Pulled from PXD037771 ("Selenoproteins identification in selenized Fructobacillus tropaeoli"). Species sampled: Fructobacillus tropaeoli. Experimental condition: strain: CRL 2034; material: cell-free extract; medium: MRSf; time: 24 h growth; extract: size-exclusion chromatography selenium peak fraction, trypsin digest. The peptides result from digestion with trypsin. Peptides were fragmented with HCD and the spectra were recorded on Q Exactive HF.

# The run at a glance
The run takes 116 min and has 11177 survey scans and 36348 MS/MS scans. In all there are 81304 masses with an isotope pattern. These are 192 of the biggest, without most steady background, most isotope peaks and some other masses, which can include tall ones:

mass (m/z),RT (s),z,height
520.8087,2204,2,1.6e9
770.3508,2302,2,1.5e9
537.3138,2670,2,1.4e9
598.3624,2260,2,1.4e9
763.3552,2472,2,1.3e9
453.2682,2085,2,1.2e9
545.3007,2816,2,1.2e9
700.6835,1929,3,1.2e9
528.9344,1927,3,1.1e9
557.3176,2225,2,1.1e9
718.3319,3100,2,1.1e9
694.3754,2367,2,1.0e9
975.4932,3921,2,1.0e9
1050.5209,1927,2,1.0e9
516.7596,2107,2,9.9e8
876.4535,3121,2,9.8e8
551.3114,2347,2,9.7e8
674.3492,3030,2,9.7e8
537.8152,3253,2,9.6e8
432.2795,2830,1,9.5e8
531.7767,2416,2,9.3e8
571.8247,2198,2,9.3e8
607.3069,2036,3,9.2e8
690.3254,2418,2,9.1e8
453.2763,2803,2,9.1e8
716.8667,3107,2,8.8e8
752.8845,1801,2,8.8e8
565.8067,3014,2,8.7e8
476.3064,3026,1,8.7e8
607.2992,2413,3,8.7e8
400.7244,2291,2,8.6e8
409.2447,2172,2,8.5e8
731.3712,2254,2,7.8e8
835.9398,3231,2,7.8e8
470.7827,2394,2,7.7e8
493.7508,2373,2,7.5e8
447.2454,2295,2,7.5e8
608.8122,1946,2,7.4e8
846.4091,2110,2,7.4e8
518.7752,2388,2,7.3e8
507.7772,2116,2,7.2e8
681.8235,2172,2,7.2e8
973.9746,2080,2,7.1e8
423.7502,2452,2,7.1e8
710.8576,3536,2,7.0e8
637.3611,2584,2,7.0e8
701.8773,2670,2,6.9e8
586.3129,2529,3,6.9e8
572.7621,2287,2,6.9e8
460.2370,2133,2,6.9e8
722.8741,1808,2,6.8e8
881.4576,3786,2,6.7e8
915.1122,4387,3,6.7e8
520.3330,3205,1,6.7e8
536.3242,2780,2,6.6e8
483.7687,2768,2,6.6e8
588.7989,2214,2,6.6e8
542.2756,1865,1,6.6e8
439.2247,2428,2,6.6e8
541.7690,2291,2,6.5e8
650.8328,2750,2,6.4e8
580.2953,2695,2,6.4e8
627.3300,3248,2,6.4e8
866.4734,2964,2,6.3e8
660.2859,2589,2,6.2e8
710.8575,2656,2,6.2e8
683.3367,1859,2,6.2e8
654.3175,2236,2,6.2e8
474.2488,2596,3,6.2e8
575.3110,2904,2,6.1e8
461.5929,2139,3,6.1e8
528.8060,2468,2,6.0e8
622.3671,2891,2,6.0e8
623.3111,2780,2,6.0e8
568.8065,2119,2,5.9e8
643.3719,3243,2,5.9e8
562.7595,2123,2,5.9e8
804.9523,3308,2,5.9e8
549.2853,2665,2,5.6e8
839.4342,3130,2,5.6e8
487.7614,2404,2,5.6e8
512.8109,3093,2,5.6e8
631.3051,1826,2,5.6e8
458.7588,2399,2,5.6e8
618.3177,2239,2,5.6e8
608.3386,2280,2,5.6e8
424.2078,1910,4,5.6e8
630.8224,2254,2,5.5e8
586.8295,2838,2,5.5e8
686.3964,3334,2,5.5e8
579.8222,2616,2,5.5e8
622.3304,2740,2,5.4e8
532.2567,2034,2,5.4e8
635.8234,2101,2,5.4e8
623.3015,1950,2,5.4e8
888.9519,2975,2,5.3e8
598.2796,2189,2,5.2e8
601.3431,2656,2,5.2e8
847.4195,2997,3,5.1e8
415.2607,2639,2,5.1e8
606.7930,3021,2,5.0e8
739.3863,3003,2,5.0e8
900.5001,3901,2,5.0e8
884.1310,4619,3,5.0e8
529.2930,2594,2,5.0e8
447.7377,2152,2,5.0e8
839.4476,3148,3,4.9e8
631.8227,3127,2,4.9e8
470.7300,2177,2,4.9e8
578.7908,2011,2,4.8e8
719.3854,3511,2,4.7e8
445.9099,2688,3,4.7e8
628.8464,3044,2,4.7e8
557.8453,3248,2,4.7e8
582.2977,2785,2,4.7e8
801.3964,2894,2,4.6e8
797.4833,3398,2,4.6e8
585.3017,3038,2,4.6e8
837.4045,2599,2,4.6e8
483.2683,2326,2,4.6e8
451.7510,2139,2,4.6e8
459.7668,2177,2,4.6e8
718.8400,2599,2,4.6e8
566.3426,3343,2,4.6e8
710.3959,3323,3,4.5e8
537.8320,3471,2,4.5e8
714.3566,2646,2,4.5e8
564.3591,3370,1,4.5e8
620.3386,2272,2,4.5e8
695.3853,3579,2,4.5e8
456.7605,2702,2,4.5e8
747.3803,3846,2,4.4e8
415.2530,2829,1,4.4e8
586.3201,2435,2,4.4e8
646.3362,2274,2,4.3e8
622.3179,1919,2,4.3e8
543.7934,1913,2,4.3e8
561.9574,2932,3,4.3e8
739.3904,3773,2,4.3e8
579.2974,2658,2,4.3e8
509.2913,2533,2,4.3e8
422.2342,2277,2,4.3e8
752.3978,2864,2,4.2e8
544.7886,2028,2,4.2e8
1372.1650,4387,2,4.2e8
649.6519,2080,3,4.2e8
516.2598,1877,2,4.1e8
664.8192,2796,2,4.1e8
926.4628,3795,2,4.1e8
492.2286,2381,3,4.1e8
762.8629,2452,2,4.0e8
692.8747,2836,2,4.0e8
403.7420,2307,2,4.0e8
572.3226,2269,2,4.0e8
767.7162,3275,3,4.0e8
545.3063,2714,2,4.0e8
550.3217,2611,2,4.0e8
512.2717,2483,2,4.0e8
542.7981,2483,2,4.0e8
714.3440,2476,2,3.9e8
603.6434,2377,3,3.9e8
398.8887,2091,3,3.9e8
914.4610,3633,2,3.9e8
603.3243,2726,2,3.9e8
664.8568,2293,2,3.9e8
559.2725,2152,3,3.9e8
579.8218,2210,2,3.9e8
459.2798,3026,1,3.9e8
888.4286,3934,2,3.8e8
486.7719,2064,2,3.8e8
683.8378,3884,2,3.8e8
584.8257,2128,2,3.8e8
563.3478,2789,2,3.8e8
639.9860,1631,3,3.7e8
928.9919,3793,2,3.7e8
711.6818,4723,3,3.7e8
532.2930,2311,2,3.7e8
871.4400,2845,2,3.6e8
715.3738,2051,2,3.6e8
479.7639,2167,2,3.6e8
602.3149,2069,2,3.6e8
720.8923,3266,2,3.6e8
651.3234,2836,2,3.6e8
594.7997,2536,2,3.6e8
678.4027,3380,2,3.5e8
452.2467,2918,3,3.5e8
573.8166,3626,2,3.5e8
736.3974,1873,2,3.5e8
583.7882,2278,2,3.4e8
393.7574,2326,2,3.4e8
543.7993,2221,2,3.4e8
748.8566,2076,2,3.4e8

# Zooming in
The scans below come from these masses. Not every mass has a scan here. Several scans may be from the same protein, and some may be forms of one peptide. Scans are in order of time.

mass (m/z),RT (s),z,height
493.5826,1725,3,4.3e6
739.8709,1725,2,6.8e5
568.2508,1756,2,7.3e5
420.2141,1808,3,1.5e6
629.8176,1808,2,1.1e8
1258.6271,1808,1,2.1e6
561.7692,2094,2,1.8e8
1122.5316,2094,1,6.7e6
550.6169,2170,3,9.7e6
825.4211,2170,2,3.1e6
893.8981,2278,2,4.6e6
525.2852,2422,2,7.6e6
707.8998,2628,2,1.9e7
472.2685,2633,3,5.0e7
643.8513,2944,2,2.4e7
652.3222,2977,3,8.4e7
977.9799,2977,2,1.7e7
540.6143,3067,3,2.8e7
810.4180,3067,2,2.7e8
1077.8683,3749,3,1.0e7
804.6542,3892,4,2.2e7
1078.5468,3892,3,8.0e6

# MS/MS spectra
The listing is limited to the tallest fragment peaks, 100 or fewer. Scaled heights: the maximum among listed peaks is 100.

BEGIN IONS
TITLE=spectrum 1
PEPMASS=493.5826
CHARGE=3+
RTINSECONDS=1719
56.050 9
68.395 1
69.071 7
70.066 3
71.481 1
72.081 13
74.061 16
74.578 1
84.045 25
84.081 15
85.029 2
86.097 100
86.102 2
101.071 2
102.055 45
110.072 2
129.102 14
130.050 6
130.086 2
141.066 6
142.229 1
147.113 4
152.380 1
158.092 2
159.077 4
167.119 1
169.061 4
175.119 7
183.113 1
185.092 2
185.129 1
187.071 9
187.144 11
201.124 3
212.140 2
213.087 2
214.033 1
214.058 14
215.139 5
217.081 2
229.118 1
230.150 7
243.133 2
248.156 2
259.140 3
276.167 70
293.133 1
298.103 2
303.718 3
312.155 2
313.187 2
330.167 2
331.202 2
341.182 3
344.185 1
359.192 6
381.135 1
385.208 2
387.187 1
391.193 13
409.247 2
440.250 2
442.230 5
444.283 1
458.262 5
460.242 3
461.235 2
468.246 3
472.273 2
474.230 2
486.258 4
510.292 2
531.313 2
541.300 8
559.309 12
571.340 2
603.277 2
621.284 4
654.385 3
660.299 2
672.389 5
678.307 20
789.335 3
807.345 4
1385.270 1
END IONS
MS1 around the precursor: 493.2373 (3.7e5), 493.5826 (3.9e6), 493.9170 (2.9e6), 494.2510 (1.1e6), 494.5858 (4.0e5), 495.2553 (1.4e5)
Peak identities: y1+ = 175.119, y2+ = 276.167, y3+ = 391.193, y5+ = 621.284, y6+ = 678.307, y7+ = 807.345, b2+ = 230.150, b3+ = 359.192, b4+ = 458.262, b5+ = 559.309, b6+ = 672.389, y1-NH3+ = 158.092, y2-NH3+ = 259.140, y4-H2O+ = 474.230, y5-H2O+ = 603.277, y6-H2O+ = 660.299, y7-H2O+ = 789.335, b2-H2O+ = 212.140, b3-H2O+ = 341.182, b4-H2O+ = 440.250, b5-H2O+ = 541.300, b6-H2O+ = 654.385, a1+ = 74.061, a3+ = 331.202, a5+ = 531.313, internal EG-CO = 159.077, internal EG-H2O = 169.061, internal VT-H2O = 183.113, internal EG = 187.071, internal TI-CO = 187.144, internal VT = 201.124, internal TI = 215.139, internal TD = 217.081, internal EV = 229.118, internal IE = 243.133, internal EVT-H2O = 312.155, internal EVT = 330.167, Imm-V = 72.081, Imm-E-H2O = 84.045, Imm-K-NH3 = 84.081, Imm-L/I = 86.097, Imm-E = 102.055
Top candidate: TKEVTIEGETDTR, probability 99%
Source protein: DNA-directed RNA polymerase subunit beta' (rpoC, A0A3F3H2A3)

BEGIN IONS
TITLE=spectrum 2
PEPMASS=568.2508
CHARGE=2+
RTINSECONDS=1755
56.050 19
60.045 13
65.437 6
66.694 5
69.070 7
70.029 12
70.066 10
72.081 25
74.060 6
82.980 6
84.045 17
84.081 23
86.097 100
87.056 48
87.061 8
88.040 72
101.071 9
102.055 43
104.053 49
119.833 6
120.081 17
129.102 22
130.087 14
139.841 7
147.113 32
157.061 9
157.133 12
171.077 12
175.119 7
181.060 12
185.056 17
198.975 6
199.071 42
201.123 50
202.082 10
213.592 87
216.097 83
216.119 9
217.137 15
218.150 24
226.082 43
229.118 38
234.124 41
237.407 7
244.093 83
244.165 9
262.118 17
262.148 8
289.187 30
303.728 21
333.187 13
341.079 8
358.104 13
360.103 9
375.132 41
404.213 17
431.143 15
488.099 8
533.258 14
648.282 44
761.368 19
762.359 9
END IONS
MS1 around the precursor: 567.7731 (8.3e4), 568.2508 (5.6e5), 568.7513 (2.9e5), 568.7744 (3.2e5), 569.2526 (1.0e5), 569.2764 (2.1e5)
Peak identities: y1+ = 147.113, y2+ = 218.150, y3+ = 289.187, y4+ = 404.213, y5+ = 533.258, y6+ = 648.282, y7+ = 761.368, b2+ = 244.093, b3+ = 375.132, y1-H2O+ = 129.102, y1-NH3+ = 130.087, y2-NH3+ = 201.123, b2-H2O+ = 226.082, b3-NH3+ = 358.104, a1+ = 87.056, a2+ = 216.097, internal ID = 229.118, internal DED = 360.103, internal DEDA = 431.143, Imm-E-H2O = 84.045, Imm-K-NH3 = 84.081, Imm-L/I = 86.097, Imm-D = 88.040, Imm-E = 102.055, Imm-M = 104.053
Top candidate: NEMIDEDAAK, probability 99%
Source protein: DNA-directed RNA polymerase subunit beta' (rpoC, A0A3F3H2A3)

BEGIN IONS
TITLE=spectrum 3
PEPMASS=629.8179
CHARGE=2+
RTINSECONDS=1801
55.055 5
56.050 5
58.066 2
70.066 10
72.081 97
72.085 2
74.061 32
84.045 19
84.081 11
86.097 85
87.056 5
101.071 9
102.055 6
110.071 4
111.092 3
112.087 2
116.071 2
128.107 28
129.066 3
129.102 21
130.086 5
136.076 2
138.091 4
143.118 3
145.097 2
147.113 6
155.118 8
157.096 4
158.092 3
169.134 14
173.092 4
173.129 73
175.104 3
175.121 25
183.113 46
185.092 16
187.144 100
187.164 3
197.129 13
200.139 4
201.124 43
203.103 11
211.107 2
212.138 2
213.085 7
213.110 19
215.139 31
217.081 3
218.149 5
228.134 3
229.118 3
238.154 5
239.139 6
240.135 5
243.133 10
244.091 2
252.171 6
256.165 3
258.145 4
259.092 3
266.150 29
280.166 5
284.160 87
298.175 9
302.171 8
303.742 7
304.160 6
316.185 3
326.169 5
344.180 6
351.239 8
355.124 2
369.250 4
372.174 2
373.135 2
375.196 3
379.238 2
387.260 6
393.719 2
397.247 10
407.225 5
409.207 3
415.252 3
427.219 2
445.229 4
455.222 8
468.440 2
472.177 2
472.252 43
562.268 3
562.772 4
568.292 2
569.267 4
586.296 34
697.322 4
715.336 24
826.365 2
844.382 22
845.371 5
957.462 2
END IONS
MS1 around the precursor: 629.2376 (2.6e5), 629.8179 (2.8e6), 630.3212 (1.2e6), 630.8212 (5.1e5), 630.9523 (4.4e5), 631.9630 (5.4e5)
Peak identities: y1+ = 175.121, y2+ = 304.160, y3+ = 375.196, y4+ = 472.252, y5+ = 586.296, y6+ = 715.336, y7+ = 844.382, y8+ = 957.462, b2+ = 201.124, b3+ = 302.171, b4+ = 415.252, y1-NH3+ = 158.092, y4-NH3+ = 455.222, y5-NH3+ = 569.267, y6-H2O+ = 697.322, y7-H2O+ = 826.365, b2-H2O+ = 183.113, b3-H2O+ = 284.160, b4-H2O+ = 397.247, a2+ = 173.129, a4+ = 387.260, internal TT-H2O = 185.092, internal TI-CO = 187.144, internal TI-H2O = 197.129, internal TT = 203.103, internal TI = 215.139, internal IE = 243.133, internal EN = 244.091, internal EE = 259.092, internal TTI-H2O = 298.175, internal TTI = 316.185, internal TIE-H2O = 326.169, internal TIE = 344.180, internal EEN-H2O = 355.124, internal IEE = 372.174, internal EEN = 373.135, internal TTIE = 445.229, Imm-P = 70.066, Imm-V = 72.081, Imm-T = 74.061, Imm-E-H2O = 84.045, Imm-L/I = 86.097, Imm-N = 87.056, Imm-E = 102.055, Imm-R-NH3 = 112.087
Top candidate: VTTIEENPAER, probability 99%
Source protein: DNA-directed RNA polymerase subunit beta' (rpoC, A0A3F3H2A3)

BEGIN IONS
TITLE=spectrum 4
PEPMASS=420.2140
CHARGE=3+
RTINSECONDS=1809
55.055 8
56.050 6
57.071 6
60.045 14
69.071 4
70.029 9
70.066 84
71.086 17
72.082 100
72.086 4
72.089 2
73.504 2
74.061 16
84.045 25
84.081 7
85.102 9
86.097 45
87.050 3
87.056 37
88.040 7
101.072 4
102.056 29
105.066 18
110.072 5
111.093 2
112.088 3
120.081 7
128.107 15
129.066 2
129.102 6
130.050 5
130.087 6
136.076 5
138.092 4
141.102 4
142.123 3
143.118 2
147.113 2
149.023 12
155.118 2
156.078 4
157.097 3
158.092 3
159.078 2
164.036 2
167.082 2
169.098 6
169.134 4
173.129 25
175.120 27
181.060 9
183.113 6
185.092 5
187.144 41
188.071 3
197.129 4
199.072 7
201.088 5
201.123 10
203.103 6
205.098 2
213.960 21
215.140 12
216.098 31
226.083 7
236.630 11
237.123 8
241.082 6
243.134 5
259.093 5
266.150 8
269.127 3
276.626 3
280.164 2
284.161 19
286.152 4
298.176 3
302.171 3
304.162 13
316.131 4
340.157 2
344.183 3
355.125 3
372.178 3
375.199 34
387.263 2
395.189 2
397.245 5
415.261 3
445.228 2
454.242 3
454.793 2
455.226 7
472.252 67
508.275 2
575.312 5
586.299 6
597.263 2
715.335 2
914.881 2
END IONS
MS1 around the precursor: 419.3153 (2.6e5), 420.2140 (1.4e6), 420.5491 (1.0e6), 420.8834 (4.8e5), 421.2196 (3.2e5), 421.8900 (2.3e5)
Same neutral mass as scan 3, at another charge and at about the same time. Shared peaks include scan 3's b3+, b4+, y1+, y2+, y3+, y4+, y5+ and y6+.
Peak identities: y1+ = 175.120, y2+ = 304.162, y3+ = 375.199, y4+ = 472.252, y4++ = 236.630, y5+ = 586.299, y6+ = 715.335, b2+ = 201.123, b3+ = 302.171, b4+ = 415.261, y1-NH3+ = 158.092, y2-H2O+ = 286.152, y4-H2O+ = 454.242, y4-NH3+ = 455.226, b2-H2O+ = 183.113, b3-H2O+ = 284.161, b4-H2O+ = 397.245, a2+ = 173.129, a4+ = 387.263, internal PA-CO = 141.102, internal PA = 169.098, internal TT-H2O = 185.092, internal TI-CO = 187.144, internal TI-H2O = 197.129, internal AE = 201.088, internal TT = 203.103, internal TI = 215.140, internal EE-H2O = 241.082, internal IE = 243.134, internal EE = 259.093, internal TIE = 344.183, internal IEE = 372.178, internal TTIE = 445.228, Imm-P = 70.066, Imm-V = 72.082, Imm-T = 74.061, Imm-E-H2O = 84.045, Imm-L/I = 86.097, Imm-N = 87.056, Imm-E = 102.056, Imm-R-NH3 = 112.088
Top candidate: VTTIEENPAER, probability 99%
Source protein: DNA-directed RNA polymerase subunit beta' (rpoC, A0A3F3H2A3)

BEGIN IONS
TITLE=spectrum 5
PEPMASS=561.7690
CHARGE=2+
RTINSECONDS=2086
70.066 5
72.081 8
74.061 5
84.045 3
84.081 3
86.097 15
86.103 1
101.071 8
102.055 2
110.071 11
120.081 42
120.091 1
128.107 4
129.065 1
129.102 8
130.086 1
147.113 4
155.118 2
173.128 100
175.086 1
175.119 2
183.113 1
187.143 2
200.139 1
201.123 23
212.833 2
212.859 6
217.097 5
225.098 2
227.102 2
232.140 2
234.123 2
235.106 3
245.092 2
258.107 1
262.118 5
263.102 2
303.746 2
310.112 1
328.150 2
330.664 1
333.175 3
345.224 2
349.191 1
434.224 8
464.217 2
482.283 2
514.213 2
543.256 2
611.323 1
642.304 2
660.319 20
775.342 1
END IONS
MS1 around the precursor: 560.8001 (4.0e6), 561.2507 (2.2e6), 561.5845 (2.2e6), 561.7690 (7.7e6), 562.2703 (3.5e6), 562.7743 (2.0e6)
Peak identities: y1+ = 147.113, y3+ = 333.175, y4+ = 434.224, y6+ = 660.319, y6++ = 330.664, y7+ = 775.342, b2+ = 201.123, y1-H2O+ = 129.102, y1-NH3+ = 130.086, y6-H2O+ = 642.304, b2-H2O+ = 183.113, a1+ = 74.061, a2+ = 173.128, internal PE = 227.102, internal FD-CO = 235.106, internal FD = 263.102, internal PET = 328.150, internal PETGE = 514.213, Imm-P = 70.066, Imm-V = 72.081, Imm-E-H2O = 84.045, Imm-K-NH3 = 84.081, Imm-E = 102.055, Imm-F = 120.081
Top candidate: TVFDPETGEK, probability 99%
Source protein: DNA-directed RNA polymerase subunit beta' (rpoC, A0A3F3H2A3)

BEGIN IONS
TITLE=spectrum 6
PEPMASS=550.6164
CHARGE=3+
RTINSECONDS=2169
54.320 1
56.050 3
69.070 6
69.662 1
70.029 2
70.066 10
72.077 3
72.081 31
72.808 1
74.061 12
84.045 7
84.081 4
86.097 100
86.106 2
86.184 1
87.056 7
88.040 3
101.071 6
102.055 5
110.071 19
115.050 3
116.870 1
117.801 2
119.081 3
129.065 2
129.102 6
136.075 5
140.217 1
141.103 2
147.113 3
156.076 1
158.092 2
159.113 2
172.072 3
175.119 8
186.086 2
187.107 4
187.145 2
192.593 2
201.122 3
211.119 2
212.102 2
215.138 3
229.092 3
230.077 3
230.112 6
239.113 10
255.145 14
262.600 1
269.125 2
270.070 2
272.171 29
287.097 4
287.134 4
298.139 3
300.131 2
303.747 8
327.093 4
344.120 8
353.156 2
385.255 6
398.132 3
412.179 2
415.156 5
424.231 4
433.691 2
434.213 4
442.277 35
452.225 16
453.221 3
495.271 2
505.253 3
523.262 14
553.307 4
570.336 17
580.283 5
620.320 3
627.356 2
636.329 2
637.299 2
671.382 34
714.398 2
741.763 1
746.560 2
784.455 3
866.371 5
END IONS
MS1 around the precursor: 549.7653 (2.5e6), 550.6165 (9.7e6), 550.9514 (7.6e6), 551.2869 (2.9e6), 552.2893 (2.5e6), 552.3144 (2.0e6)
Peak identities: y1+ = 175.119, y2+ = 272.171, y3+ = 385.255, y4+ = 442.277, y5+ = 570.336, y6+ = 671.382, b2+ = 239.113, b4+ = 353.156, b5+ = 452.225, b6+ = 523.262, b7+ = 580.283, b8+ = 637.299, b10+ = 866.371, b10++ = 433.691, y1-NH3+ = 158.092, y2-NH3+ = 255.145, y5-NH3+ = 553.307, b5-H2O+ = 434.213, b6-H2O+ = 505.253, a2+ = 211.119, a5+ = 424.231, internal GG = 115.050, internal AG = 129.065, internal GN = 172.072, internal QG = 186.086, internal IT-CO = 187.145, internal TQ-H2O = 212.102, internal IT = 215.138, internal GGN = 229.092, internal ND = 230.077, internal TQ = 230.112, internal TQG-H2O = 269.125, internal GND = 287.097, internal TQG = 287.134, internal AGGN = 300.131, internal GGND = 344.120, Imm-P = 70.066, Imm-V = 72.081, Imm-T = 74.061, Imm-Q-NH3 = 84.045, Imm-L/I = 86.097, Imm-N = 87.056, Imm-D = 88.040, Imm-Q = 101.071, Imm-H = 110.071
Top candidate: HTGGVAGGNDITQGLPR, probability 99%
Source protein: DNA-directed RNA polymerase subunit beta' (rpoC, A0A3F3H2A3)

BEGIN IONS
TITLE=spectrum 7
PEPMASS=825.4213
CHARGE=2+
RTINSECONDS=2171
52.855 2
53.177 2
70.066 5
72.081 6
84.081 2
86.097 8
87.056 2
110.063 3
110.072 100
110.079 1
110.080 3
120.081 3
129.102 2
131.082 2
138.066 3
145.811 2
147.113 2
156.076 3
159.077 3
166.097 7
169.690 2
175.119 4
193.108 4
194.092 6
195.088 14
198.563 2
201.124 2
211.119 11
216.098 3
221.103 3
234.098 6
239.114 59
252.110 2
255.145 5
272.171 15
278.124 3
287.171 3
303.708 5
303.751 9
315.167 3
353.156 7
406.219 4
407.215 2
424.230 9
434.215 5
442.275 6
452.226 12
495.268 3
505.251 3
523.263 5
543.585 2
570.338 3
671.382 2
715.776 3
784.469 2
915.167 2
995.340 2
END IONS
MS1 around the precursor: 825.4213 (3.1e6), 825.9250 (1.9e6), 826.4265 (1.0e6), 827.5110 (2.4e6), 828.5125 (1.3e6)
Same neutral mass as scan 6, at another charge and at about the same time. Recurring here: scan 6's b4+, b5+, b6+, y1+, y2+, y4+, y5+ and y6+.
Peak identities: y1+ = 175.119, y2+ = 272.171, y4+ = 442.275, y5+ = 570.338, y6+ = 671.382, y7+ = 784.469, b2+ = 239.114, b4+ = 353.156, b5+ = 452.226, b6+ = 523.263, y2-NH3+ = 255.145, b2-H2O+ = 221.103, b3-H2O+ = 278.124, b5-H2O+ = 434.215, b6-H2O+ = 505.251, a2+ = 211.119, a5+ = 424.230, a6+ = 495.268, internal TG-CO = 131.082, internal TG = 159.077, internal TGG = 216.098, internal TGGV = 315.167, Imm-P = 70.066, Imm-V = 72.081, Imm-L/I = 86.097, Imm-N = 87.056, Imm-H = 110.072
Top candidate: HTGGVAGGNDITQGLPR, probability 99%
Source protein: DNA-directed RNA polymerase subunit beta' (rpoC, A0A3F3H2A3)

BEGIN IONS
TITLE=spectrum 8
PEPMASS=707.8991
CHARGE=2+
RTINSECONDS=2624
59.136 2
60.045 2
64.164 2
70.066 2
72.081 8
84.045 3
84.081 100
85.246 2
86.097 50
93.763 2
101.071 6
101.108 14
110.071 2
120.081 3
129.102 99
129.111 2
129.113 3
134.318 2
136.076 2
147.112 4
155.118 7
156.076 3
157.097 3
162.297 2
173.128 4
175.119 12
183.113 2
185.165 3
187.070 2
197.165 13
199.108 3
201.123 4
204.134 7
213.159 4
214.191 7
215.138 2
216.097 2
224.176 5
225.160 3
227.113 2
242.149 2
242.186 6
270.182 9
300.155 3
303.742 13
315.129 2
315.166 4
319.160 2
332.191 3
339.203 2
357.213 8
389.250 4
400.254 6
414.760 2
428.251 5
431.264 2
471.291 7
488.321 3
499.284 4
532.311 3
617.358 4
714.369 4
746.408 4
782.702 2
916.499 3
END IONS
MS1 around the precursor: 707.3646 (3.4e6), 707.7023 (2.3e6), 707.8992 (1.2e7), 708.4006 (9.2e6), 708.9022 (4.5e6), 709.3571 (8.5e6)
Peak identities: y1+ = 175.119, y3+ = 389.250, y4+ = 488.321, y5+ = 617.358, y6+ = 746.408, y8+ = 916.499, b2+ = 242.186, b3+ = 357.213, b4+ = 428.251, b5+ = 499.284, y4-NH3+ = 471.291, b2-H2O+ = 224.176, b2-NH3+ = 225.160, b3-H2O+ = 339.203, a1+ = 101.108, a2+ = 214.191, a4+ = 400.254, internal AGI = 242.149, internal IDA = 300.155, internal DAAG = 315.129, Imm-V = 72.081, Imm-E-H2O = 84.045, Imm-K-NH3 = 84.081, Imm-L/I = 86.097, Imm-R = 129.113
Top candidate: KIDAAGIEEVTIR, probability 99%
Source protein: DNA-directed RNA polymerase subunit beta' (rpoC, A0A3F3H2A3)

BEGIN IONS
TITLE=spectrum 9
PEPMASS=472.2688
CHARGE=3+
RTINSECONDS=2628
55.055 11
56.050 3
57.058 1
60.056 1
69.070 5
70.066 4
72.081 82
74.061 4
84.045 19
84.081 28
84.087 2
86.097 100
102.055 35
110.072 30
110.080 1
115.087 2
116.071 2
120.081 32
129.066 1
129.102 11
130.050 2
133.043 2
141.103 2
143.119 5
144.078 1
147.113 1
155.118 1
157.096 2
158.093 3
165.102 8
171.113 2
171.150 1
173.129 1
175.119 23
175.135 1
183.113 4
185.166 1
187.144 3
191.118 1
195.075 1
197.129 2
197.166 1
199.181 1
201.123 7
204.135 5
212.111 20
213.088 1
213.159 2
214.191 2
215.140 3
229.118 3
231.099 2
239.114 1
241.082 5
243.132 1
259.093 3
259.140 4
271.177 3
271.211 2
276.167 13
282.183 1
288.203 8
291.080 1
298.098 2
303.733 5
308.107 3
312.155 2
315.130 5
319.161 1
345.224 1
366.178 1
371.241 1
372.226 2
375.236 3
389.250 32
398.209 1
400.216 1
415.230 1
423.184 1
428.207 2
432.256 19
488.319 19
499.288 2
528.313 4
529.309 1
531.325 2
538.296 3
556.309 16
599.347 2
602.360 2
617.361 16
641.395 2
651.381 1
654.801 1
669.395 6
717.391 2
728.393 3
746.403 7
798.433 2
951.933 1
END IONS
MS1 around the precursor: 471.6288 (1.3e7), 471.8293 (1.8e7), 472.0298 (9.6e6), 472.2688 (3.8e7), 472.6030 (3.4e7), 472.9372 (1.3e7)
Same neutral mass as scan 8, in a different charge state and at about the same time. Recurring here: scan 8's b5+, y1+, y3+, y4+, y5+ and y6+.
Peak identities: y1+ = 175.119, y2+ = 288.203, y3+ = 389.250, y4+ = 488.319, y5+ = 617.361, y6+ = 746.403, b5+ = 499.288, b6+ = 556.309, b7+ = 669.395, b8+ = 798.433, y1-NH3+ = 158.093, y2-NH3+ = 271.177, y3-H2O+ = 371.241, y3-NH3+ = 372.226, y5-H2O+ = 599.347, y6-H2O+ = 728.393, b6-H2O+ = 538.296, b7-H2O+ = 651.381, a2+ = 214.191, a6+ = 528.313, a7+ = 641.395, internal AG = 129.066, internal GI-CO = 143.119, internal GI = 171.113, internal VT-CO = 173.129, internal VT-H2O = 183.113, internal TI-CO = 187.144, internal TI-H2O = 197.129, internal VT = 201.123, internal TI = 215.140, internal ID = 229.118, internal EE-CO = 231.099, internal EE-H2O = 241.082, internal IE = 243.132, internal EE = 259.093, internal DAAG = 315.130, Imm-V = 72.081, Imm-T = 74.061, Imm-E-H2O = 84.045, Imm-K-NH3 = 84.081, Imm-L/I = 86.097, Imm-E = 102.055
Top candidate: KIDAAGIEEVTIR, probability 99%
Source protein: DNA-directed RNA polymerase subunit beta' (rpoC, A0A3F3H2A3)

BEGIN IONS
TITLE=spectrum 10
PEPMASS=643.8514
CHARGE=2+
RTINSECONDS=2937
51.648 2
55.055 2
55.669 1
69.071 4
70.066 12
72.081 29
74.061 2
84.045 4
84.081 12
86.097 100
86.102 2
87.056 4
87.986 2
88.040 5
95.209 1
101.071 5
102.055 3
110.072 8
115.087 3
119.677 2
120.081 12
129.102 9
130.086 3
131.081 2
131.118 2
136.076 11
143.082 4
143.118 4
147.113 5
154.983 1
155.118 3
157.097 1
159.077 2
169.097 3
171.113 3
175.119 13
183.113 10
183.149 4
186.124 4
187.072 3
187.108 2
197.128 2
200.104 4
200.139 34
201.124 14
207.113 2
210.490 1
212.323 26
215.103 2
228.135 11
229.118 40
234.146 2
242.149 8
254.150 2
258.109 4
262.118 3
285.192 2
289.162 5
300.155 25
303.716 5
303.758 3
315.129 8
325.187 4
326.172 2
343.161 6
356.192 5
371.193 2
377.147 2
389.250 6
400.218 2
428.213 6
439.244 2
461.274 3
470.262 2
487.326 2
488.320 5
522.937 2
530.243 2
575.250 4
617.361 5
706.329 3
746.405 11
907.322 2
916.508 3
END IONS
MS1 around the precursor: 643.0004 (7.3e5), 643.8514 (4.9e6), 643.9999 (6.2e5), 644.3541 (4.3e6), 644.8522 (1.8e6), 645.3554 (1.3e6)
Compared with scan 8, the neutral mass is about 128.10 Da lighter. Shared peaks include scan 8's y1+, y3+, y4+, y5+, y6+ and y8+. Shifted by that mass: that scan's b3+ to 229.118 (b2+ here), b4+ to 300.155 (b3+ here), b5+ to 371.193 (b4+ here).
Peak identities: y1+ = 175.119, y3+ = 389.250, y4+ = 488.320, y5+ = 617.361, y6+ = 746.405, y8+ = 916.508, b2+ = 229.118, b3+ = 300.155, b4+ = 371.193, b5+ = 428.213, a2+ = 201.124, a5+ = 400.218, internal AA-CO = 115.087, internal AA = 143.082, internal GI-CO = 143.118, internal DA-CO = 159.077, internal GI = 171.113, internal DA = 187.072, internal AAG = 200.104, internal AGI = 242.149, internal DAA = 258.109, internal DAAG = 315.129, Imm-V = 72.081, Imm-T = 74.061, Imm-E-H2O = 84.045, Imm-L/I = 86.097, Imm-D = 88.040, Imm-E = 102.055
Top candidate: IDAAGIEEVTIR, probability 99%
Source protein: DNA-directed RNA polymerase subunit beta' (rpoC, A0A3F3H2A3)

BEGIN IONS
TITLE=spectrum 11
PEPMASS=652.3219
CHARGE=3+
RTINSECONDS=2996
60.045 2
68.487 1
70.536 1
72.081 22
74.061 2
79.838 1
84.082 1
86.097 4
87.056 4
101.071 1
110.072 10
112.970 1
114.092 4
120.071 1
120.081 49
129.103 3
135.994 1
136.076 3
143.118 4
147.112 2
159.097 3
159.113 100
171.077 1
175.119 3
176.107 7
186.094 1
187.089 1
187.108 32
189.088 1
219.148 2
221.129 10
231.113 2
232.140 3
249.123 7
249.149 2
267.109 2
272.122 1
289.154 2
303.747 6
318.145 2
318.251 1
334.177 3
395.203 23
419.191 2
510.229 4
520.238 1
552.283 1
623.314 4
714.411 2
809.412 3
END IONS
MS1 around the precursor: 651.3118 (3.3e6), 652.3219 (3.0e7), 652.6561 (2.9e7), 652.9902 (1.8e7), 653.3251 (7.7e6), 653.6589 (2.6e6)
Peak identities: y1+ = 175.119, y2+ = 232.140, y3+ = 395.203, y4+ = 510.229, y7+ = 809.412, y17+++ = 623.314, b2+ = 187.108, b3+ = 334.177, a1+ = 60.045, a2+ = 159.113, internal TS-H2O = 171.077, internal TS = 189.088, internal FT-CO = 221.129, internal FT-H2O = 231.113, internal FT = 249.123, internal EH = 267.109, Imm-V = 72.081, Imm-T = 74.061, Imm-L/I = 86.097, Imm-H = 110.072, Imm-F = 120.081, Imm-Y = 136.076
Top candidate: SVFTSTTEHGVSVLDYGR, probability 90%
Source protein: DNA-directed RNA polymerase subunit beta' (rpoC, A0A3F3H2A3)

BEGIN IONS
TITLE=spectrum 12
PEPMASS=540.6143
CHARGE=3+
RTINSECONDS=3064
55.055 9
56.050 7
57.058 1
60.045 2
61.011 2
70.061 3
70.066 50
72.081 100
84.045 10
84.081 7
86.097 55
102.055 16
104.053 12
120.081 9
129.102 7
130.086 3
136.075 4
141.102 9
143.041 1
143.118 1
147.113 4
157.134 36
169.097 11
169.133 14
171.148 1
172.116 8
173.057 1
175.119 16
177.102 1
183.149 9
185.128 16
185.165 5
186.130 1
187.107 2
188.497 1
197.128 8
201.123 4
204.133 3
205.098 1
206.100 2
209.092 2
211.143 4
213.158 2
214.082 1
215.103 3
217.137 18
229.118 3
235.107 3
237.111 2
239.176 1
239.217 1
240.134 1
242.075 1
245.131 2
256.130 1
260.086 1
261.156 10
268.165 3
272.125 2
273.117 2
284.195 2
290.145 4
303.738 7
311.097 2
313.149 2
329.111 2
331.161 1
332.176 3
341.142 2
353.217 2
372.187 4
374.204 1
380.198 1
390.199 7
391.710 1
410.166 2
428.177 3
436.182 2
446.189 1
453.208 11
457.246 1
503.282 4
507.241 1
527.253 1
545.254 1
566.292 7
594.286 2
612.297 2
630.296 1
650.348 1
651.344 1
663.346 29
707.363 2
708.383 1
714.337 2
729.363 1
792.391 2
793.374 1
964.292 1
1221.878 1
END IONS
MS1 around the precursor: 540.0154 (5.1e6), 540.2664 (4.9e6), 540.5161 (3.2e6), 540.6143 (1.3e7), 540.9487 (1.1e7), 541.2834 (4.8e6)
Peak identities: y1+ = 175.119, y2+ = 290.145, y3+ = 453.208, y4+ = 566.292, y5+ = 663.346, y5++ = 332.176, y6+ = 792.391, b2+ = 185.128, b3+ = 284.195, y2-NH3+ = 273.117, y3-NH3+ = 436.182, b7-H2O+ = 612.297, a2+ = 157.134, internal SV-H2O = 169.097, internal DG = 173.057, internal PL-CO = 183.149, internal IV-CO = 185.165, internal SV = 187.107, internal VE-CO = 201.123, internal PL = 211.143, internal IV = 213.158, internal VD = 215.103, internal VE = 229.118, internal DGS-H2O = 242.075, internal DGS = 260.086, internal VDG = 272.125, internal GSSV = 331.161, internal PLY = 374.204, Imm-S = 60.045, Imm-P = 70.066, Imm-V = 72.081, Imm-E-H2O = 84.045, Imm-L/I = 86.097, Imm-E = 102.055, Imm-Y = 136.075, b2+ isotope = 186.130
Top candidate: AIVDGSSVVEPLYDR, probability 99%
Source protein: DNA-directed RNA polymerase subunit beta' (rpoC, A0A3F3H2A3)

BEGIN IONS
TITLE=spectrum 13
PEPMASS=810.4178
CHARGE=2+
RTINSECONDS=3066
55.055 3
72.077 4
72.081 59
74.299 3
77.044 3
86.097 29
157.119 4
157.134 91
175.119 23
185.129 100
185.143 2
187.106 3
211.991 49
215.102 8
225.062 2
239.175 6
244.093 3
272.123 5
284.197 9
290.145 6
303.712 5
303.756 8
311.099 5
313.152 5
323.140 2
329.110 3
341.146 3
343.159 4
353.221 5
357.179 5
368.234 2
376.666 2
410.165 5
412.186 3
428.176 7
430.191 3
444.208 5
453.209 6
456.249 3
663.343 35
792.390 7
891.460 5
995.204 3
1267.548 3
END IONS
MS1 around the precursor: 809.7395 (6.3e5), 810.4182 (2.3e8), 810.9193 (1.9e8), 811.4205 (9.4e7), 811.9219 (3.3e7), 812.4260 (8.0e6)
Same neutral mass as scan 12, in a different charge state and at about the same time. The peaks in common include that scan's b2+, b3+, y1+, y2+, y3+, y5+ and y6+.
Peak identities: y1+ = 175.119, y2+ = 290.145, y3+ = 453.209, y5+ = 663.343, y6+ = 792.390, y7+ = 891.460, b2+ = 185.129, b3+ = 284.197, b5+ = 456.249, a2+ = 157.134, internal SV = 187.106, internal VD = 215.102, internal VDG = 272.123, Imm-V = 72.081, Imm-L/I = 86.097
Top candidate: AIVDGSSVVEPLYDR, probability 99%
Source protein: DNA-directed RNA polymerase subunit beta' (rpoC, A0A3F3H2A3)

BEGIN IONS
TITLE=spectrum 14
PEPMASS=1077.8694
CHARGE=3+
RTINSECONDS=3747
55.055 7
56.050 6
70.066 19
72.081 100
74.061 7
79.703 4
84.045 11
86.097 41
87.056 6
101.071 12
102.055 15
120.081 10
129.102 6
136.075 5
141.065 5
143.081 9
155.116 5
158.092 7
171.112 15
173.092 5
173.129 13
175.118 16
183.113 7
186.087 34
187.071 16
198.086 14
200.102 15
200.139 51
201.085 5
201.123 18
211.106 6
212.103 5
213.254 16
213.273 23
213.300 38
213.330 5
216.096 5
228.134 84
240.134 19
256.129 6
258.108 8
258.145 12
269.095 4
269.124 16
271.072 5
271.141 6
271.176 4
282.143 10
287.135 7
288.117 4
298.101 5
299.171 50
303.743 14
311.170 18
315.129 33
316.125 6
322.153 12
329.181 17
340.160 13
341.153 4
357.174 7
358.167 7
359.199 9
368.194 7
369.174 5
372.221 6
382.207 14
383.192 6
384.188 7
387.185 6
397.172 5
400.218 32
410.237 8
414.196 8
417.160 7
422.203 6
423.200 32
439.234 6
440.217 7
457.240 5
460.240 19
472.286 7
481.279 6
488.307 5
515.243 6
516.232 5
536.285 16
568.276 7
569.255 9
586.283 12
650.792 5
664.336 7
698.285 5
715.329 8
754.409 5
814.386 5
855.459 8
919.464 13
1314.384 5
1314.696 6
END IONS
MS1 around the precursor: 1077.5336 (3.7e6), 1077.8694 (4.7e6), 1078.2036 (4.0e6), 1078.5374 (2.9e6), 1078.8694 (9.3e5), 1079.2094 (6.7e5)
Peak identities: y1+ = 175.118, y2+ = 322.153, y3+ = 423.200, y3++ = 212.103, y4+ = 536.285, y5+ = 664.336, y8+ = 919.464, y8++ = 460.240, b2+ = 228.134, b3+ = 299.171, b4+ = 400.218, b5+ = 457.240, b6+ = 586.283, b7+ = 715.329, b8+ = 814.386, y1-NH3+ = 158.092, y4-CH4SO+ = 472.286, b2-NH3+ = 211.106, b3-NH3+ = 282.143, b4-H2O+ = 382.207, b4-NH3+ = 383.192, b5-H2O+ = 439.234, b5-NH3+ = 440.217, b6-H2O+ = 568.276, b6-NH3+ = 569.255, a1+ = 87.056, a2+ = 200.139, a3+ = 271.176, a4+ = 372.221, internal AA = 143.081, internal AV = 171.112, internal AT = 173.092, internal TV-CO = 173.129, internal TV-H2O = 183.113, internal GE = 187.071, internal QS-H2O = 198.086, internal AQ = 200.102, internal EA = 201.085, internal TV = 201.123, internal QS = 216.096, internal VGT-H2O = 240.134, internal PGT = 256.129, internal GEA = 258.108, internal VGT = 258.145, internal AQS-H2O = 269.124, internal AAQ = 271.141, internal AQS = 287.135, internal TGE = 288.117, internal QSI-H2O = 311.170, internal QSI = 329.181, internal VGEA = 357.174, internal PGTQ = 384.188, internal SIGE = 387.185, internal TGEE = 417.160, Imm-P = 70.066, Imm-V = 72.081, Imm-T = 74.061, Imm-E-H2O = 84.045, Imm-L/I = 86.097, Imm-Q = 101.071, Imm-E = 102.055
Top candidate: NLATGEEVEVGEAVGTVAAQSIGEPGTQLTM[Oxidation]R isolated at M+1, probability 90%
Source protein: DNA-directed RNA polymerase subunit beta' (rpoC, A0A3F3H2A3)

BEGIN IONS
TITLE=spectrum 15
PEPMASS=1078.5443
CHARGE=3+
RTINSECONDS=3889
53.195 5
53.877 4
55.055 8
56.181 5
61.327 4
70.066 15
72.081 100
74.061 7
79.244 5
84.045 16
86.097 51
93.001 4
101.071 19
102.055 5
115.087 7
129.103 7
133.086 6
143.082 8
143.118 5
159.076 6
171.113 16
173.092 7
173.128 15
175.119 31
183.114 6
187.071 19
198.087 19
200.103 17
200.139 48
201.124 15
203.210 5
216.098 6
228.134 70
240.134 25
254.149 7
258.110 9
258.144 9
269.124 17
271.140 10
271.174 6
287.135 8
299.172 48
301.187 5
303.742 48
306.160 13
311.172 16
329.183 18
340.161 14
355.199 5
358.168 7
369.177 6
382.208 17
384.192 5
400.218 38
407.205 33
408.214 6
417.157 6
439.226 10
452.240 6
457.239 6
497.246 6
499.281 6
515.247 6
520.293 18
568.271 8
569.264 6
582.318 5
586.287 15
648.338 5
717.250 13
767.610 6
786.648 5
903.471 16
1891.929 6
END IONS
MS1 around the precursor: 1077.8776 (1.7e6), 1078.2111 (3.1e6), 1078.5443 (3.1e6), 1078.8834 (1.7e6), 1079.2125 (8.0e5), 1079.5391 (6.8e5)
Peak identities: y1+ = 175.119, y2+ = 306.160, y3+ = 407.205, y4+ = 520.293, y5+ = 648.338, b2+ = 228.134, b3+ = 299.172, b4+ = 400.218, b5+ = 457.239, b6+ = 586.287, b4-H2O+ = 382.208, b5-H2O+ = 439.226, b6-H2O+ = 568.271, b6-NH3+ = 569.264, a2+ = 200.139, a3+ = 271.174, internal AA-CO = 115.087, internal AA = 143.082, internal AV-CO = 143.118, internal TG = 159.076, internal AV = 171.113, internal AT = 173.092, internal TV-CO = 173.128, internal TV-H2O = 183.114, internal GE = 187.071, internal QS-H2O = 198.087, internal AQ = 200.103, internal TV = 201.124, internal QS = 216.098, internal VGT-H2O = 240.134, internal GEA = 258.110, internal VGT = 258.144, internal AQS-H2O = 269.124, internal AAQ = 271.140, internal AQS = 287.135, internal QSI-H2O = 311.172, internal QSI = 329.183, Imm-P = 70.066, Imm-V = 72.081, Imm-T = 74.061, Imm-E-H2O = 84.045, Imm-L/I = 86.097, Imm-Q = 101.071, Imm-E = 102.055
Top candidate: NLATGEEVEVGEAVGTVAAQSIGEP[Oxidation]GTQLTMR isolated at M+3, probability 45%
Source protein: DNA-directed RNA polymerase subunit beta' (rpoC, A0A3F3H2A3), if the peptide is right

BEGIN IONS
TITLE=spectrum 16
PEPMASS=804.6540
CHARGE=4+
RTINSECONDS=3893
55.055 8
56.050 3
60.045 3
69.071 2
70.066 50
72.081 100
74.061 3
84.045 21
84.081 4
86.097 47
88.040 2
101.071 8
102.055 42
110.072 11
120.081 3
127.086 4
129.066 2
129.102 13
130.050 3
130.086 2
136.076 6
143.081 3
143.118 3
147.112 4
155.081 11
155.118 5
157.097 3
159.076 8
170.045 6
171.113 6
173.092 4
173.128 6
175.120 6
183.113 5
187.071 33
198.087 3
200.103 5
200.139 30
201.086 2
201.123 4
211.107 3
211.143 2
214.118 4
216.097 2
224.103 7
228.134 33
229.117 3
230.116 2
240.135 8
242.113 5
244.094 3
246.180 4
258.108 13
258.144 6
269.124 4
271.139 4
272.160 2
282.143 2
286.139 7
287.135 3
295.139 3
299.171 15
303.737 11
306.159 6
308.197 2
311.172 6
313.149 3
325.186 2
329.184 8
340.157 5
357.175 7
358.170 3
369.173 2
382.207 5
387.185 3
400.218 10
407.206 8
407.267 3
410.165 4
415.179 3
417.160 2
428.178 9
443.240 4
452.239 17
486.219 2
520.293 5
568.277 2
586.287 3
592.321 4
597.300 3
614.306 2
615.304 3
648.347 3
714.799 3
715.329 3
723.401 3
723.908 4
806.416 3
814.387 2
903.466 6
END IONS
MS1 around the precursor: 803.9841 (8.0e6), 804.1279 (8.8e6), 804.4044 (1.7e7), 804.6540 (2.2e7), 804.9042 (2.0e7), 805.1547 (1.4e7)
Peak identities: y1+ = 175.120, y2+ = 306.159, y3+ = 407.206, y4+ = 520.293, y5+ = 648.347, y7+ = 806.416, y8+ = 903.466, y8++ = 452.239, b2+ = 228.134, b3+ = 299.171, b4+ = 400.218, b6+ = 586.287, b7+ = 715.329, b8+ = 814.387, b2-NH3+ = 211.107, b3-NH3+ = 282.143, b4-H2O+ = 382.207, b6-H2O+ = 568.277, a2+ = 200.139, internal PG-CO = 127.086, internal VG-CO = 129.102, internal AA = 143.081, internal AV-CO = 143.118, internal PG = 155.081, internal VG = 157.097, internal TG = 159.076, internal AV = 171.113, internal AT = 173.092, internal TV-CO = 173.128, internal TV-H2O = 183.113, internal GE = 187.071, internal QS-H2O = 198.087, internal AQ = 200.103, internal EA = 201.086, internal TV = 201.123, internal QS = 216.097, internal EV = 229.117, internal VGT-H2O = 240.135, internal GEA = 258.108, internal VGT = 258.144, internal AQS-H2O = 269.124, internal AAQ = 271.139, internal TVA = 272.160, internal EVG = 286.139, internal AQS = 287.135, internal VGEA = 357.175, internal AAQS = 358.170, internal SIGE = 387.185, internal GEEV = 415.179, internal TGEE = 417.160, Imm-S = 60.045, Imm-P = 70.066, Imm-V = 72.081, Imm-T = 74.061, Imm-E-H2O = 84.045, Imm-L/I = 86.097, Imm-Q = 101.071, Imm-E = 102.055
Top candidate: NLATGEEVEVGEAVGTVAAQSIGEPGTQLTMR isolated at M+1, probability 90%
Source protein: DNA-directed RNA polymerase subunit beta' (rpoC, A0A3F3H2A3)

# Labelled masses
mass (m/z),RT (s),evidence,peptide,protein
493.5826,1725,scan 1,TKEVTIEGETDTR,rpoC
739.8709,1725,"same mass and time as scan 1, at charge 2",TKEVTIEGETDTR,rpoC
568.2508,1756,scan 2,NEMIDEDAAK,rpoC
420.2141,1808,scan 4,VTTIEENPAER,rpoC
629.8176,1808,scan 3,VTTIEENPAER,rpoC
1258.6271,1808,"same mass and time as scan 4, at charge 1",VTTIEENPAER,rpoC
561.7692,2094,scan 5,TVFDPETGEK,rpoC
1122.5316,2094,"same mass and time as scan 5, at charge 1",TVFDPETGEK,rpoC
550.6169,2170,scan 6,HTGGVAGGNDITQGLPR,rpoC
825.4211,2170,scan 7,HTGGVAGGNDITQGLPR,rpoC
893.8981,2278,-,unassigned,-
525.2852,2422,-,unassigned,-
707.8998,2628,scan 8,KIDAAGIEEVTIR,rpoC
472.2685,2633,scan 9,KIDAAGIEEVTIR,rpoC
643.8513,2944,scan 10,IDAAGIEEVTIR,rpoC
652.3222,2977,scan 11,SVFTSTTEHGVSVLDYGR,rpoC
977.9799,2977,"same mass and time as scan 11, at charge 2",SVFTSTTEHGVSVLDYGR,rpoC
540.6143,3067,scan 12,AIVDGSSVVEPLYDR,rpoC
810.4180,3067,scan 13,AIVDGSSVVEPLYDR,rpoC
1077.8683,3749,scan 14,NLATGEEVEVGEAVGTVAAQSIGEPGTQLTM[Oxidation]R isolated at M+1,rpoC
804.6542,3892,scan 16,NLATGEEVEVGEAVGTVAAQSIGEPGTQLTMR isolated at M+1,rpoC
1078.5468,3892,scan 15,NLATGEEVEVGEAVGTVAAQSIGEP[Oxidation]GTQLTMR isolated at M+3 (only a guess),"rpoC, if the peptide is right"

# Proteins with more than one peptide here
- Scans 1, 2, 3, 4, 5, 6, 7, 8, 9, 10, 11, 12, 13, 14 and 16: 10 peptides of DNA-directed RNA polymerase subunit beta' (rpoC, A0A3F3H2A3). These scans cover residues 829-843, 852-861, 866-938, 941-957 and 980-1003 of its 1217 residues. Scan 15 may belong here too.